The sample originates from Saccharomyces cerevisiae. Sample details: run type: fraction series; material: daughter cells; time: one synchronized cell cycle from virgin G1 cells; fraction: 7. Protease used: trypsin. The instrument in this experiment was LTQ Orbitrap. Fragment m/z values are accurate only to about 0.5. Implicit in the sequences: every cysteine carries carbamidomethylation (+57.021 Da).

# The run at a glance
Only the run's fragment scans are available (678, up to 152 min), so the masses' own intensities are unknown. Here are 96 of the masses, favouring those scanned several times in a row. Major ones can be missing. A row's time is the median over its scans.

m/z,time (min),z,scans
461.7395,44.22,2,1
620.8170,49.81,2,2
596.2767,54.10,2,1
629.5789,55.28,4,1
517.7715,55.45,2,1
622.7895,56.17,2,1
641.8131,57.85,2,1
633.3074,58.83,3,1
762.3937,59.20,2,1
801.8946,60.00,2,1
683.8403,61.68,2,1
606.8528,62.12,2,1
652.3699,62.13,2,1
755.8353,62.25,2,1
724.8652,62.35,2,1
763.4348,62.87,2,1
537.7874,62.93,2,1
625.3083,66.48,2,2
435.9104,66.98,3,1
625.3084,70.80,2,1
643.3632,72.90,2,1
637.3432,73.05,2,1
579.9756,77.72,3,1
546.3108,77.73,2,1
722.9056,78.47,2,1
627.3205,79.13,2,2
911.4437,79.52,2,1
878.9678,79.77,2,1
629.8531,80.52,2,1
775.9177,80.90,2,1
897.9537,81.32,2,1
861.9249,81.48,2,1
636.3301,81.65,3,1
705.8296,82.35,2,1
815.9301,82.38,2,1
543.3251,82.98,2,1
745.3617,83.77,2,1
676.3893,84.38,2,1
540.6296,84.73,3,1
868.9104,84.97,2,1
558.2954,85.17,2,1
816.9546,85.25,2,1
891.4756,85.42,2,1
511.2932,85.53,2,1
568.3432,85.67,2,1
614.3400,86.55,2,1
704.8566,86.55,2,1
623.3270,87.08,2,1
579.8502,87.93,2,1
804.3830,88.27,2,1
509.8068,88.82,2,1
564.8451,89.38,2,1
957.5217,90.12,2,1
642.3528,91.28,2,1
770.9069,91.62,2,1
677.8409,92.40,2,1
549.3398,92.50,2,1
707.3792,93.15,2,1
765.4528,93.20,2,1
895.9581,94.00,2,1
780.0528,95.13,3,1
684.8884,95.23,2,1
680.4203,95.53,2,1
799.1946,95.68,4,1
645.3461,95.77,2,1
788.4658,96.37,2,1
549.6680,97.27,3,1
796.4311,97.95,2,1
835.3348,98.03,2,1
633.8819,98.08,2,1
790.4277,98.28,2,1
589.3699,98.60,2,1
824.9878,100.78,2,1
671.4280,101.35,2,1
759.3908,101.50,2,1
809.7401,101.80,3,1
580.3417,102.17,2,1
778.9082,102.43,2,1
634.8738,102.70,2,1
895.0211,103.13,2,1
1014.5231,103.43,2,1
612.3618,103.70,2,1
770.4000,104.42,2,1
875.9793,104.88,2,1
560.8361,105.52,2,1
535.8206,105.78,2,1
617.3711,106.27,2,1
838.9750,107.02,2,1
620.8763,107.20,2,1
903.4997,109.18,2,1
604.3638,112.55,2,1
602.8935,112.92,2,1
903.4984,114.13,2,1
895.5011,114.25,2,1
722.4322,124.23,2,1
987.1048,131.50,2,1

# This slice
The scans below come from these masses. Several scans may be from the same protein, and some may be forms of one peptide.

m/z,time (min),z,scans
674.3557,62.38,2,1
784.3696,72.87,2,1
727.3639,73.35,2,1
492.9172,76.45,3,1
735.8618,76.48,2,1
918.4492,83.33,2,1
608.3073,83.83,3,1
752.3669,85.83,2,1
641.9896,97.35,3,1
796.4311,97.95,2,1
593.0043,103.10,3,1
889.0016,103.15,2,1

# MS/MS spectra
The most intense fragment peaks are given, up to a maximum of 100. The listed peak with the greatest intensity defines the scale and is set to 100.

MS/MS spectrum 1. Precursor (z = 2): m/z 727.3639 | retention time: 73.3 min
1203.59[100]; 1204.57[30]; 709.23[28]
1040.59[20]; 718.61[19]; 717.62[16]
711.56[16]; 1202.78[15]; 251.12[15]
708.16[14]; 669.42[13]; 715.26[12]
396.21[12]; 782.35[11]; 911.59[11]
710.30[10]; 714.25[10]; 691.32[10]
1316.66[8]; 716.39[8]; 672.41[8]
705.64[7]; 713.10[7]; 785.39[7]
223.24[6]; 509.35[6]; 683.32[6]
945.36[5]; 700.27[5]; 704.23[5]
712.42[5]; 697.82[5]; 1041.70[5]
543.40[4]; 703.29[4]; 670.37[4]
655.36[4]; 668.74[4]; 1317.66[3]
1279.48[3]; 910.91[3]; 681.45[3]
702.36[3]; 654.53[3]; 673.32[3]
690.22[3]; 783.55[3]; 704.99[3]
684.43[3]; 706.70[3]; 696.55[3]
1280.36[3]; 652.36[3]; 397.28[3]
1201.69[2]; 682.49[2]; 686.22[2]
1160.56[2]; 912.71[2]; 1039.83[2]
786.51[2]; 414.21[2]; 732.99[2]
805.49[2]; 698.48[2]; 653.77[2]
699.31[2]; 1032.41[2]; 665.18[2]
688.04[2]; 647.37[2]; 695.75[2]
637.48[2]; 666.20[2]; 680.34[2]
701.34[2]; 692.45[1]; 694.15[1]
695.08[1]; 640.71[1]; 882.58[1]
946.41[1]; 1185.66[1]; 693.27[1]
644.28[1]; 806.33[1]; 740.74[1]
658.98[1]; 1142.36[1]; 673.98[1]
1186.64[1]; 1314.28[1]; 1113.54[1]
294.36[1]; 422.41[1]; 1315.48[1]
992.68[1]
Assigned peaks:
- 223.24: a2
- 251.12: b2
- 396.21: b3-H2O
- 397.28: b3-H2O isotope
- 414.21: b3
- 509.35: y4
- 543.40: b4
- 652.36: y5-NH3
- 669.42: y5
- 670.37: y5 isotope
- 672.41: b5
- 673.32: b5 isotope
- 718.61: p-H2O++
- 782.35: y6
- 785.39: b6
- 786.51: b6 isotope
- 911.59: y7
- 912.71: y7 isotope
- 945.36: b7
- 946.41: b7 isotope
- 1040.59: y8
- 1041.70: y8 isotope
- 1160.56: b9
- 1203.59: y9
- 1204.57: y9 isotope
- 1316.66: y10
- 1317.66: y10 isotope
Suggested sequence: HIYEEICSQLR[+6.0201]
Posterior probability: 99%
From: Exportin-1 (CRM1, P30822)

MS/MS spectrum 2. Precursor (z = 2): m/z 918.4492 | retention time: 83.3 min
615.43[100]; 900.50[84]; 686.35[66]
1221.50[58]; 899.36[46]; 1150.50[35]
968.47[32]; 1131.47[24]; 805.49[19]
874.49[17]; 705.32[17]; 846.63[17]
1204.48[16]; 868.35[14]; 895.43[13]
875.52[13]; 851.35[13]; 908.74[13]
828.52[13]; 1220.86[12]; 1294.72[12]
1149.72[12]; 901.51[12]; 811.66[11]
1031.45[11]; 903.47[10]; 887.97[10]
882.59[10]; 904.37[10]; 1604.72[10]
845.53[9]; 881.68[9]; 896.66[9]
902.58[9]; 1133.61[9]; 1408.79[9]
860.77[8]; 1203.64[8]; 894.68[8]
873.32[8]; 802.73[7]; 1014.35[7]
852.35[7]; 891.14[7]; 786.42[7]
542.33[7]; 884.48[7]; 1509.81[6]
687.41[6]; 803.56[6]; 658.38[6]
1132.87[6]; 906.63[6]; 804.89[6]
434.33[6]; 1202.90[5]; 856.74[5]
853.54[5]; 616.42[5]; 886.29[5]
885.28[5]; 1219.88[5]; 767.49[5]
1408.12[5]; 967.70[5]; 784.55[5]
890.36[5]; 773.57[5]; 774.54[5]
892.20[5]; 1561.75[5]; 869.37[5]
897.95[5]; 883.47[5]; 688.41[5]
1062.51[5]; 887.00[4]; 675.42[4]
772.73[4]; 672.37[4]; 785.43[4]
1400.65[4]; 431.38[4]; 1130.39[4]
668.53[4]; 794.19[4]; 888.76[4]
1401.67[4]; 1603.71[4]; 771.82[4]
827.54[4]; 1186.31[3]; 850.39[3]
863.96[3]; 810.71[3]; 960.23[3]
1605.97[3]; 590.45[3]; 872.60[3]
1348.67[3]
Assigned peaks:
- 542.33: b5
- 675.42: y7-NH3
- 705.32: b6
- 805.49: y8
- 850.39: b7-H2O
- 851.35: b7-NH3
- 852.35: b7-NH3 isotope
- 868.35: b7
- 869.37: b7 isotope
- 968.47: y9
- 1014.35: b8-NH3
- 1031.45: b8
- 1131.47: y10
- 1294.72: y11
- 1408.79: y12
- 1509.81: y13
Suggested sequence: DPNTNYYYLAPSGVQK[+6.0201]
Posterior probability: 85%
From: Methylthioribulose-1-phosphate dehydratase (MDE1, P47095)

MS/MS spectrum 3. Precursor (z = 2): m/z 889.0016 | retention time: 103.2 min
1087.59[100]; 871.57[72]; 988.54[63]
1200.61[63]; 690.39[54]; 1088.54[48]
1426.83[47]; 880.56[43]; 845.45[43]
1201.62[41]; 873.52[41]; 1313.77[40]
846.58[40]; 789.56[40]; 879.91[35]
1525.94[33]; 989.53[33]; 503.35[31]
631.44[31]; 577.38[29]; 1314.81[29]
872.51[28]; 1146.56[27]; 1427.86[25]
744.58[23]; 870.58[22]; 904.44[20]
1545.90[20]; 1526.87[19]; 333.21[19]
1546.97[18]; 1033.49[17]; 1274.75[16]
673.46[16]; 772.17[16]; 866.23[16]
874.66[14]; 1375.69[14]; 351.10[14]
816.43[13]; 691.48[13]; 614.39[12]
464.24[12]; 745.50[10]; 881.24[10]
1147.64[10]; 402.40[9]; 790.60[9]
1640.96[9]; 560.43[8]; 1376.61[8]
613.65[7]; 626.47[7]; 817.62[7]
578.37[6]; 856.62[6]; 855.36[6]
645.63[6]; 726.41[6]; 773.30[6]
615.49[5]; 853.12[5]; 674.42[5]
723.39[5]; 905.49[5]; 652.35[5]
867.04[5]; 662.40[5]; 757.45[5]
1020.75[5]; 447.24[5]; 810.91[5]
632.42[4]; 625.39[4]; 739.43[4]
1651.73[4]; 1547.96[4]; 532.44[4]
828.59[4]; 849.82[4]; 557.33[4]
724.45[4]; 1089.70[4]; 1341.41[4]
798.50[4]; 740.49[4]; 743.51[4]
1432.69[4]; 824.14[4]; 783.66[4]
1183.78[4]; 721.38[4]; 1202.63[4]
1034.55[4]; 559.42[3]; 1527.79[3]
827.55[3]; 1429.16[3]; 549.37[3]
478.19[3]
Assigned peaks:
- 333.21: b3-H2O
- 351.10: b3
- 402.40: y4
- 447.24: b4-NH3
- 464.24: b4
- 503.35: y5
- 549.37: a5
- 559.42: b5-H2O
- 560.43: b5-NH3
- 577.38: b5
- 578.37: b5 isotope
- 614.39: y6-NH3
- 615.49: y6-NH3 isotope
- 631.44: y6
- 632.42: y6 isotope
- 662.40: a6
- 673.46: b6-NH3
- 674.42: b6-NH3 isotope
- 690.39: b6
- 691.48: b6 isotope
- 726.41: y7-H2O
- 744.58: y7
- 745.50: y7 isotope
- 789.56: b7
- 790.60: b7 isotope
- 873.52: y8
- 874.66: y8 isotope
- 879.91: p-H2O++
- 904.44: b8
- 905.49: b8 isotope
- 988.54: y9
- 989.53: y9 isotope
- 1033.49: b9
- 1034.55: b9 isotope
- 1087.59: y10
- 1088.54: y10 isotope
- 1146.56: b10
- 1147.64: b10 isotope
- 1200.61: y11
- 1201.62: y11 isotope
- 1274.75: b11
- 1313.77: y12
- 1314.81: y12 isotope
- 1375.69: b12
- 1376.61: b12 isotope
- 1426.83: y13
- 1427.86: y13 isotope
- 1432.69: b13
- 1525.94: y14
- 1526.87: y14 isotope
- 1545.90: b14
- 1546.97: b14 isotope
Suggested sequence: HNVLLIVDEIQTGIGR
Posterior probability: 99%
From: Ornithine aminotransferase (CAR2, P07991)

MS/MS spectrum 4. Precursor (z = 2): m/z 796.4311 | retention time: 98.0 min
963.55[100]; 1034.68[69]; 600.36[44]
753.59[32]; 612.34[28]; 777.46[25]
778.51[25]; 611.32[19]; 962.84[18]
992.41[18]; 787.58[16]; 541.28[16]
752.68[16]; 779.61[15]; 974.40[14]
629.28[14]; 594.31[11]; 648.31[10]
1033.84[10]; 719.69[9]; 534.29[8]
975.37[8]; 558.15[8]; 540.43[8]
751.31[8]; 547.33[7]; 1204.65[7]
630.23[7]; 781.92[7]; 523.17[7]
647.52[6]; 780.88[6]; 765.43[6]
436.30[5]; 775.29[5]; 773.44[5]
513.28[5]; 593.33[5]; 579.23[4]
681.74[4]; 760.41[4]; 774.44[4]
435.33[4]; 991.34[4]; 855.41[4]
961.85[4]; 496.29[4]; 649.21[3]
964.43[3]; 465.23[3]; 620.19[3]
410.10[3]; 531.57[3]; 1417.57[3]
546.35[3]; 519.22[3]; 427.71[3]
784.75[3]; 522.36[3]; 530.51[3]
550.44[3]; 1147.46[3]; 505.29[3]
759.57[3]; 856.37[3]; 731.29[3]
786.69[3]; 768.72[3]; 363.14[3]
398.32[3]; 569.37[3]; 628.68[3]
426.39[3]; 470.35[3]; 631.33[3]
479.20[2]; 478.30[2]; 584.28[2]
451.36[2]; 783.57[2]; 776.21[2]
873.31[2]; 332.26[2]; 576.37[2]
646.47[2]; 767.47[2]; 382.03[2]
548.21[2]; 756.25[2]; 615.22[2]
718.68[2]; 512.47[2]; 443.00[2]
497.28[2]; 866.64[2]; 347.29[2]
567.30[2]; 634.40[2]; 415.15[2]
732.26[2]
Assigned peaks:
- 541.28: b6-NH3
- 558.15: b6
- 611.32: b7-H2O
- 612.34: b7-NH3
- 629.28: b7
- 630.23: b7 isotope
- 719.69: y6
- 787.58: p-H2O++
- 855.41: b9-H2O
- 873.31: b9
- 963.55: y8
- 964.43: y8 isotope
- 1034.68: y9
- 1204.65: y11
Suggested sequence: DNGTGIAPFLPNTIR[+6.0201]
Posterior probability: 99%
From: Lysophosphatidic acid:oleoyl-CoA acyltransferase 1 (LOA1, Q06508)

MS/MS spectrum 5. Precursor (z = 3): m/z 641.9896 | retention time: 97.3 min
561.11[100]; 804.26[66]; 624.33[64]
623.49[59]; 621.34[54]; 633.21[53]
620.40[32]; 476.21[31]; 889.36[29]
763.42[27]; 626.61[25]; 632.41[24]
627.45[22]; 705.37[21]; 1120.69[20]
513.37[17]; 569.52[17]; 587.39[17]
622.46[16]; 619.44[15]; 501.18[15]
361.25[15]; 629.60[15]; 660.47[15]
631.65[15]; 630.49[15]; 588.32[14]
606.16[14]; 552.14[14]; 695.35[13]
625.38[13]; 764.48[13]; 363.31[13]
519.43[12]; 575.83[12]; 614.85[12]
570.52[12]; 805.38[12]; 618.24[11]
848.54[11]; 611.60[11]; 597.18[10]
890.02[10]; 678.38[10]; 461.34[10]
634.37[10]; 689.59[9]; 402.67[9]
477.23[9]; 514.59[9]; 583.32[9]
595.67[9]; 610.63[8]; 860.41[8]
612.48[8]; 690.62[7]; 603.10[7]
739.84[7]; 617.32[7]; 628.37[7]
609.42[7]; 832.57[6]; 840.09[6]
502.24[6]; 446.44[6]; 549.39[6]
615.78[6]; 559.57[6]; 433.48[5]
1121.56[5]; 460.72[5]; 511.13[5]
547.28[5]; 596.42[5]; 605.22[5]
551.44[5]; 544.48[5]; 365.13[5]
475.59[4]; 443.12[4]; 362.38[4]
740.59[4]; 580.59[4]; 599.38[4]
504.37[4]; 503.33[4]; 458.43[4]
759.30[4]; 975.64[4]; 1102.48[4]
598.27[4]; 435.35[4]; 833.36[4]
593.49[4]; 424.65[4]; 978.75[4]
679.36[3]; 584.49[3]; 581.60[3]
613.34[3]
Assigned peaks:
- 446.44: y4
- 547.28: y5
- 561.11: y10++
- 583.32: b10++
- 610.63: y11++
- 633.21: b11++
- 660.47: y6
- 689.59: b12++
- 705.37: b6
- 804.26: b7 or b14++
- 860.41: y8
- 889.36: b16++
- 1120.69: y10
- 1121.56: y10 isotope
Suggested sequence: HDSYMAVPYTVITEGIK
Posterior probability: 99%
From: 5-demethoxyubiquinone hydroxylase, mitochondrial (CAT5, P41735)

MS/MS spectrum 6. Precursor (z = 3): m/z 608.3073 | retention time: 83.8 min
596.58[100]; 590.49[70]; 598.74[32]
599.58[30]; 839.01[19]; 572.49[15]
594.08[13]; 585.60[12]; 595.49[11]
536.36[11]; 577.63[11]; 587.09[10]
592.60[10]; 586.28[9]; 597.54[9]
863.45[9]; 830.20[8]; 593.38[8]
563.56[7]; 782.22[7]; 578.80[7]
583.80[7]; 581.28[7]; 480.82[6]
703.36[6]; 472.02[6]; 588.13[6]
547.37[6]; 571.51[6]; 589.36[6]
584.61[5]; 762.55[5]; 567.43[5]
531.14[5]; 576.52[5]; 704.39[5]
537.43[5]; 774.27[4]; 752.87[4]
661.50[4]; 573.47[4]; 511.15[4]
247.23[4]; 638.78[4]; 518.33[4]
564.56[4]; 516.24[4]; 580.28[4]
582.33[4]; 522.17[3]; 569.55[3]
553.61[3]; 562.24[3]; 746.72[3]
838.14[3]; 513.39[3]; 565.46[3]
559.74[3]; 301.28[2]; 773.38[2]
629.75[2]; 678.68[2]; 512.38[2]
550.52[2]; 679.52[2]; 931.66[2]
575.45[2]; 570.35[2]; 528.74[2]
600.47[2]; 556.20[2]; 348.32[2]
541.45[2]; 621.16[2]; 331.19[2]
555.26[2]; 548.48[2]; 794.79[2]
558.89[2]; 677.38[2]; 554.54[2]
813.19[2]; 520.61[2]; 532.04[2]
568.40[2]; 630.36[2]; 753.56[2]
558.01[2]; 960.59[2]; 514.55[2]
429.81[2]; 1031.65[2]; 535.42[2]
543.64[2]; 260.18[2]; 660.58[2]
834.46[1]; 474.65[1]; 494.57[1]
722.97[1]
Assigned peaks:
- 301.28: b2
- 547.37: y5
- 548.48: y5 isotope
- 661.50: y6
- 762.55: y7
- 774.27: b6
- 863.45: y8
Suggested sequence: HYPDFNGETTNPLAIK[+6.0201]
Posterior probability: 55%
From: Mitochondrial F-box protein MFB1 (MFB1, Q04922), if the peptide is right

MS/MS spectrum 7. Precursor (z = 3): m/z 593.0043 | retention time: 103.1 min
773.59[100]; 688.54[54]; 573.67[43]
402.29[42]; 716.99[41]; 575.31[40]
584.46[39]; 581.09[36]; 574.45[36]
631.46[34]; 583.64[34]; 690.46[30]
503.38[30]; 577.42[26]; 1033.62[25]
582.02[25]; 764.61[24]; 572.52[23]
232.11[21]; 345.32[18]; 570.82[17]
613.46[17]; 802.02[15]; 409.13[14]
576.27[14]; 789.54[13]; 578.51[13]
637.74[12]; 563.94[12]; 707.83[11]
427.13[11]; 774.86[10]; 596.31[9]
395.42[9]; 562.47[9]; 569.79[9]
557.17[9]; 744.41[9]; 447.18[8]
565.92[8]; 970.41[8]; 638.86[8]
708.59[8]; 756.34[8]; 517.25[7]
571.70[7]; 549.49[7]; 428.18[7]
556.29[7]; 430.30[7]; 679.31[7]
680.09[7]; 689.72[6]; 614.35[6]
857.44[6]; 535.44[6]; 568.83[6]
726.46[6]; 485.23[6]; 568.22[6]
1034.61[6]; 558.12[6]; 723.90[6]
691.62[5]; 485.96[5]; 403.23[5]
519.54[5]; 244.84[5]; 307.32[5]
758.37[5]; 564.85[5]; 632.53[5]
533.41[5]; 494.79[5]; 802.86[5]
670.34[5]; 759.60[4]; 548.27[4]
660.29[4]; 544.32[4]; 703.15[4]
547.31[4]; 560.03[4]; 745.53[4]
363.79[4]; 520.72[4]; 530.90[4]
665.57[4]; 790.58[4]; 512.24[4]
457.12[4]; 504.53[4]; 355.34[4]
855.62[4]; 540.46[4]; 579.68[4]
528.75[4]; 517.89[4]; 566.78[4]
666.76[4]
Same neutral mass as scan 3, at another charge and at about the same time. Recurring here: that scan's b5, b6, b7, b9, y4, y5, y6 and y7.
Assigned peaks:
- 232.11: y2
- 345.32: y3
- 395.42: b7++
- 402.29: y4
- 403.23: y4 isotope
- 494.79: y9++
- 503.38: y5
- 504.53: y5 isotope
- 544.32: y10++
- 573.67: b10++
- 577.42: b5
- 578.51: b5 isotope
- 613.46: y6-H2O
- 631.46: y6
- 632.53: y6 isotope
- 688.54: b12++
- 690.46: b6
- 691.62: b6 isotope
- 716.99: b13++
- 726.46: y7-H2O
- 744.41: y7
- 745.53: y7 isotope
- 764.61: b14-H2O++
- 773.59: b14++
- 789.54: b7
- 790.58: b7 isotope
- 802.02: b15++
- 1033.62: b9
- 1034.61: b9 isotope
Suggested sequence: HNVLLIVDEIQTGIGR
Posterior probability: 99%
From: Ornithine aminotransferase (CAR2, P07991)

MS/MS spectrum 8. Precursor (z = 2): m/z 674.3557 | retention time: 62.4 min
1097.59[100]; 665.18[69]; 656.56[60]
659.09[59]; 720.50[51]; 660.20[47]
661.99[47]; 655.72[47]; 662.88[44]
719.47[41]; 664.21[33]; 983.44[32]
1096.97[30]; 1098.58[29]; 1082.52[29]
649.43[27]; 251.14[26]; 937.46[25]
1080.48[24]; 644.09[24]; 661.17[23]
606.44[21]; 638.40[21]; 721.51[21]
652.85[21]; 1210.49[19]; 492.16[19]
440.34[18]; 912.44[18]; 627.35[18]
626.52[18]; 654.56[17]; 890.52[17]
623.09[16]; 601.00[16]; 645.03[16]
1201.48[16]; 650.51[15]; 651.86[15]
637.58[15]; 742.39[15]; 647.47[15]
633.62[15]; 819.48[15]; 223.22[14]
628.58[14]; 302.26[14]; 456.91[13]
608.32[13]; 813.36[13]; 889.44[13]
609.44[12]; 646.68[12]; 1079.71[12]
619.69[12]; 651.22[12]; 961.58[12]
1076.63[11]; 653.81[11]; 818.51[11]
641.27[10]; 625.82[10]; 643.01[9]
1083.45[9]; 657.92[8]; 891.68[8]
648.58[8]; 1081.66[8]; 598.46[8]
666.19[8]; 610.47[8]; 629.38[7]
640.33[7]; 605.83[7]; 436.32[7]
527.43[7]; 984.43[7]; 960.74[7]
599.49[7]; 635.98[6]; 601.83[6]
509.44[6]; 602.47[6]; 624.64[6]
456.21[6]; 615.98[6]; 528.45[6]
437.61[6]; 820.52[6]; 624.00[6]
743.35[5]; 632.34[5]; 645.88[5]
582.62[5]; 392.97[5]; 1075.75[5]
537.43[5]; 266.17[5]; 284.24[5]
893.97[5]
Assigned peaks:
- 223.22: a2
- 251.14: b2
- 266.17: y2
- 436.32: y4
- 605.83: y11++
- 606.44: y6
- 627.35: b5
- 665.18: p-H2O++
- 721.51: y7
- 742.39: b6
- 743.35: b6 isotope
- 813.36: b7
- 912.44: b8
- 937.46: y9
- 983.44: b9
- 984.43: b9 isotope
- 1082.52: b10
- 1083.45: b10 isotope
- 1097.59: y10
- 1098.58: y10 isotope
Suggested sequence: HICSEDAVAVLK[+6.0201]
Posterior probability: 99%
From: Cytochrome c lysine N-methyltransferase 1 (CTM1, P38818)

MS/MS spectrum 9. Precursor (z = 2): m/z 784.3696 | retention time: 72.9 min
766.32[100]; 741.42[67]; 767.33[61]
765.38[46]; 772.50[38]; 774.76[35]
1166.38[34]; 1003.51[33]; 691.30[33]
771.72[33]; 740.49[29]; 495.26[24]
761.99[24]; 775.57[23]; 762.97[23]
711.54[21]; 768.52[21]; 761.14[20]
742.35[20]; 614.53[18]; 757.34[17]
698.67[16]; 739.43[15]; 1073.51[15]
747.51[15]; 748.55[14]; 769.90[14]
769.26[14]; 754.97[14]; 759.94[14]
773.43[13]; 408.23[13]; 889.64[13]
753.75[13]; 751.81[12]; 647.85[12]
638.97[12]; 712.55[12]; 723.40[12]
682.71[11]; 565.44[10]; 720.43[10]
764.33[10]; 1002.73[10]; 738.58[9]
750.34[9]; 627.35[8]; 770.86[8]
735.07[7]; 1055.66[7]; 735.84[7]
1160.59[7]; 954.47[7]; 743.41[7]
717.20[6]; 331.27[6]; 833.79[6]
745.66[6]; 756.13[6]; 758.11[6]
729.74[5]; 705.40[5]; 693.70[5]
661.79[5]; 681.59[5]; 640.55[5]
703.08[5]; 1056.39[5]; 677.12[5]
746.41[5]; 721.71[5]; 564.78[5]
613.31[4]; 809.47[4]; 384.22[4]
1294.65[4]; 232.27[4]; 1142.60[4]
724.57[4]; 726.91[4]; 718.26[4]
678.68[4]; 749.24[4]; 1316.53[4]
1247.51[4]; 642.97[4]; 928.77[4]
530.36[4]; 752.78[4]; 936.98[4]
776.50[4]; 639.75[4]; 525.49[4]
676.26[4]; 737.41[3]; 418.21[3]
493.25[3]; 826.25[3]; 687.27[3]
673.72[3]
Assigned peaks:
- 384.22: b4-H2O
- 565.44: b5
- 614.53: y6
- 638.97: y11-H2O++
- 647.85: y11++
- 691.30: y12++
- 726.91: y13++
- 826.25: b7
- 889.64: y8
- 954.47: b8
- 1003.51: y9
- 1166.38: y10
- 1294.65: y11
Suggested sequence: DASQYNFQLSSSSK[+6.0201]
Posterior probability: 99%
From: Suppressor of yeast profilin deletion (SYP1, P25623)

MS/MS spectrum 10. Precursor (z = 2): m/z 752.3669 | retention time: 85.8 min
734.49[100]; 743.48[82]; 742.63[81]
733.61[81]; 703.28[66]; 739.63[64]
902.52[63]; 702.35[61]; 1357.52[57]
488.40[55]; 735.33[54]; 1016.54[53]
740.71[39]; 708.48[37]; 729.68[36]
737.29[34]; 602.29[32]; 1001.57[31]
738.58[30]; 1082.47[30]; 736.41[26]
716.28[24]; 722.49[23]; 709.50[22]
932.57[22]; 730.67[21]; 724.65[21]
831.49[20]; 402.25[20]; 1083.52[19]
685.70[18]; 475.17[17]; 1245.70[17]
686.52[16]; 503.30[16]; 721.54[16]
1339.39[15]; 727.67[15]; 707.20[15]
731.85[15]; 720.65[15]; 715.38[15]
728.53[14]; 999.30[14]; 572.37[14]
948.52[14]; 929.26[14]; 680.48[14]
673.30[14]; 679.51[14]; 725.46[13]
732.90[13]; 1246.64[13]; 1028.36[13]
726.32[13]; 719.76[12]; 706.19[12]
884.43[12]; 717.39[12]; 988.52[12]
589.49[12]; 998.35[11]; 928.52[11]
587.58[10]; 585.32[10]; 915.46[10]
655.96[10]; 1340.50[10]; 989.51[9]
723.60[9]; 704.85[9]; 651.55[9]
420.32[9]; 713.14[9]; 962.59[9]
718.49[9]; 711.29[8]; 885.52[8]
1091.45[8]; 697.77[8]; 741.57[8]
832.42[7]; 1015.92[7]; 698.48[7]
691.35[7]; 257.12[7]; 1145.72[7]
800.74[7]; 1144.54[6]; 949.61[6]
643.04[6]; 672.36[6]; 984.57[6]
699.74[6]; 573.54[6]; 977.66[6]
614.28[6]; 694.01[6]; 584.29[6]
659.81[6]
Assigned peaks:
- 475.17: a4
- 488.40: y4
- 503.30: b4
- 572.37: y5-NH3
- 573.54: y5-NH3 isotope
- 584.29: b5-H2O
- 585.32: b5-NH3
- 589.49: y5
- 602.29: b5
- 651.55: y11++
- 673.30: b6
- 703.28: y6
- 743.48: p-H2O++
- 831.49: y7
- 832.42: y7 isotope
- 902.52: y8
- 915.46: b8
- 984.57: y9-NH3
- 1001.57: y9
- 1016.54: b9
- 1357.52: b12
Suggested sequence: DSNWVAQNTPMIK
Posterior probability: 99%
From: Type 2A phosphatase activator TIP41 (TIP41, Q12199)

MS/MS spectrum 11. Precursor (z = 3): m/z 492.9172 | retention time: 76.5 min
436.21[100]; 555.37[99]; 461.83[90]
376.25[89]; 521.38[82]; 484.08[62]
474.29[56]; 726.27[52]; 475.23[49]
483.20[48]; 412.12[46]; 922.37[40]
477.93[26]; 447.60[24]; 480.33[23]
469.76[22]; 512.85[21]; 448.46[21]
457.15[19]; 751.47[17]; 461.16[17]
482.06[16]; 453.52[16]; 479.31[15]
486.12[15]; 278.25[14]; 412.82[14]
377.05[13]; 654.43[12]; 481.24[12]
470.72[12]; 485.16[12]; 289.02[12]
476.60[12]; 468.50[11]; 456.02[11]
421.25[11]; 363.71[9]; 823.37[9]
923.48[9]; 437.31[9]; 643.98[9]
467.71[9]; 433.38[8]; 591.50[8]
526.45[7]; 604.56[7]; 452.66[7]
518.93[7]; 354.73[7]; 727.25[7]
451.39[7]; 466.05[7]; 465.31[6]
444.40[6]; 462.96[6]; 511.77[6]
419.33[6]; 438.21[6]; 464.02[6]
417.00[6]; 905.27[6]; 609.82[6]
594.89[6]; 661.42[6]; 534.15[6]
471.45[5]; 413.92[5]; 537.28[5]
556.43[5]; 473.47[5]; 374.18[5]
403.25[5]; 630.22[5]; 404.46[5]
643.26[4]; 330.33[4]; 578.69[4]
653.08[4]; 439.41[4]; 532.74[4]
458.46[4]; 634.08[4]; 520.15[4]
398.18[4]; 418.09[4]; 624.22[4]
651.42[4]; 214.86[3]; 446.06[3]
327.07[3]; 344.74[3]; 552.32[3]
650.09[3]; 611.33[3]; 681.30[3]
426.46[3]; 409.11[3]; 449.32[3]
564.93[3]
Assigned peaks:
- 278.25: y4++ or y2-NH3
- 363.71: b6++
- 376.25: y6++
- 412.12: b7++
- 461.83: b8++
- 479.31: b4-H2O
- 555.37: y4
- 556.43: y4 isotope
- 611.33: b5
- 654.43: y5
- 726.27: b6
- 727.25: b6 isotope
- 751.47: y6
- 823.37: b7
- 922.37: b8
- 923.48: b8 isotope
Suggested sequence: HIMDNDPVLFNR[+6.0201]
Posterior probability: 40%
From: DNA-directed RNA polymerase II subunit RPB1 (RPO21, P04050), if the peptide is right

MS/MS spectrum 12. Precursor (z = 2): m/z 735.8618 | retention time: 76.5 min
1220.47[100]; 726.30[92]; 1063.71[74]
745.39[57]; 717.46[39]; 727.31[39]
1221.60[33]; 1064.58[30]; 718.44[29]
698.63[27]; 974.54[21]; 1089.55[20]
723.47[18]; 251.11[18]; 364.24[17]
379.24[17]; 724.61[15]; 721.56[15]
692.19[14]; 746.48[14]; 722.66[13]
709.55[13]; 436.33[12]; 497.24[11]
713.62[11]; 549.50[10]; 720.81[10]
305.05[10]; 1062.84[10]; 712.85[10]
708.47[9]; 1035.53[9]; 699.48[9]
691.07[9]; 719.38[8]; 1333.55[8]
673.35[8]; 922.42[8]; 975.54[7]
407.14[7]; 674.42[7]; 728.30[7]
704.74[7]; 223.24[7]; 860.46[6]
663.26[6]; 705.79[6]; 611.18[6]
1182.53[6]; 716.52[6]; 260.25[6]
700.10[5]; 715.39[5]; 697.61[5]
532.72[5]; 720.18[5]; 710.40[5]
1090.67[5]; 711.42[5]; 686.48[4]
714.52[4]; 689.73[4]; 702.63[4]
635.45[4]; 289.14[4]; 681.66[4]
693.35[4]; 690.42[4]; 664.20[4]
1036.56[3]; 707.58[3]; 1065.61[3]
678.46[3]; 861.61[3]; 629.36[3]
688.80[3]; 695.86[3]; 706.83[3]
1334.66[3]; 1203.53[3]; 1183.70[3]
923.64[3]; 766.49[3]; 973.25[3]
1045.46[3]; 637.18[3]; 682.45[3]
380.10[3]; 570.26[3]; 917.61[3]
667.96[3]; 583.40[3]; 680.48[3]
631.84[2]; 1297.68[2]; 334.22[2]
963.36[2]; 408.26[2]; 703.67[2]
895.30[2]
Assigned peaks:
- 223.24: a2
- 251.11: b2
- 289.14: y2
- 364.24: b3-H2O
- 436.33: y3
- 497.24: b4
- 549.50: y4
- 611.18: b5
- 726.30: b6
- 745.39: y6
- 746.48: y6 isotope
- 860.46: y7
- 861.61: y7 isotope
- 922.42: b8
- 974.54: y8
- 975.54: y8 isotope
- 1035.53: b9
- 1036.56: b9 isotope
- 1089.55: y9
- 1090.67: y9 isotope
- 1182.53: b10
- 1183.70: b10 isotope
- 1203.53: y10-NH3
- 1220.47: y10
- 1221.60: y10 isotope
- 1333.55: y11
- 1334.66: y11 isotope
Suggested sequence: HIMDNDPVLFNR
Posterior probability: 99%
From: DNA-directed RNA polymerase II subunit RPB1 (RPO21, P04050)

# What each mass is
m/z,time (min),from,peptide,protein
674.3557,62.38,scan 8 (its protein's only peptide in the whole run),HICSEDAVAVLK[+6.0201],CTM1 (rests on one peptide)
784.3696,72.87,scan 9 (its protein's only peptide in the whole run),DASQYNFQLSSSSK[+6.0201],SYP1 (rests on one peptide)
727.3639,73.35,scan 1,HIYEEICSQLR[+6.0201],CRM1
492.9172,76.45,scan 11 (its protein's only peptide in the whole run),HIMDNDPVLFNR[+6.0201] (only a guess),"RPO21, if the peptide is right (rests on one peptide)"
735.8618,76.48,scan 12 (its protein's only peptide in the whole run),HIMDNDPVLFNR,RPO21 (rests on one peptide)
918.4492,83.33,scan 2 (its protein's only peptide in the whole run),DPNTNYYYLAPSGVQK[+6.0201],MDE1 (rests on one peptide)
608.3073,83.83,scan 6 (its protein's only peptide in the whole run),HYPDFNGETTNPLAIK[+6.0201] (uncertain),"MFB1, if the peptide is right (rests on one peptide)"
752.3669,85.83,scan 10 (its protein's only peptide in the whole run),DSNWVAQNTPMIK,TIP41 (rests on one peptide)
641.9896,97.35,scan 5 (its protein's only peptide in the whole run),HDSYMAVPYTVITEGIK,CAT5 (rests on one peptide)
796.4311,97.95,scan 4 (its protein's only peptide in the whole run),DNGTGIAPFLPNTIR[+6.0201],LOA1 (rests on one peptide)
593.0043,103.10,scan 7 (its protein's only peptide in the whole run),HNVLLIVDEIQTGIGR,CAR2 (rests on one peptide)
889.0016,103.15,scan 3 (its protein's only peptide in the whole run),HNVLLIVDEIQTGIGR,CAR2 (rests on one peptide)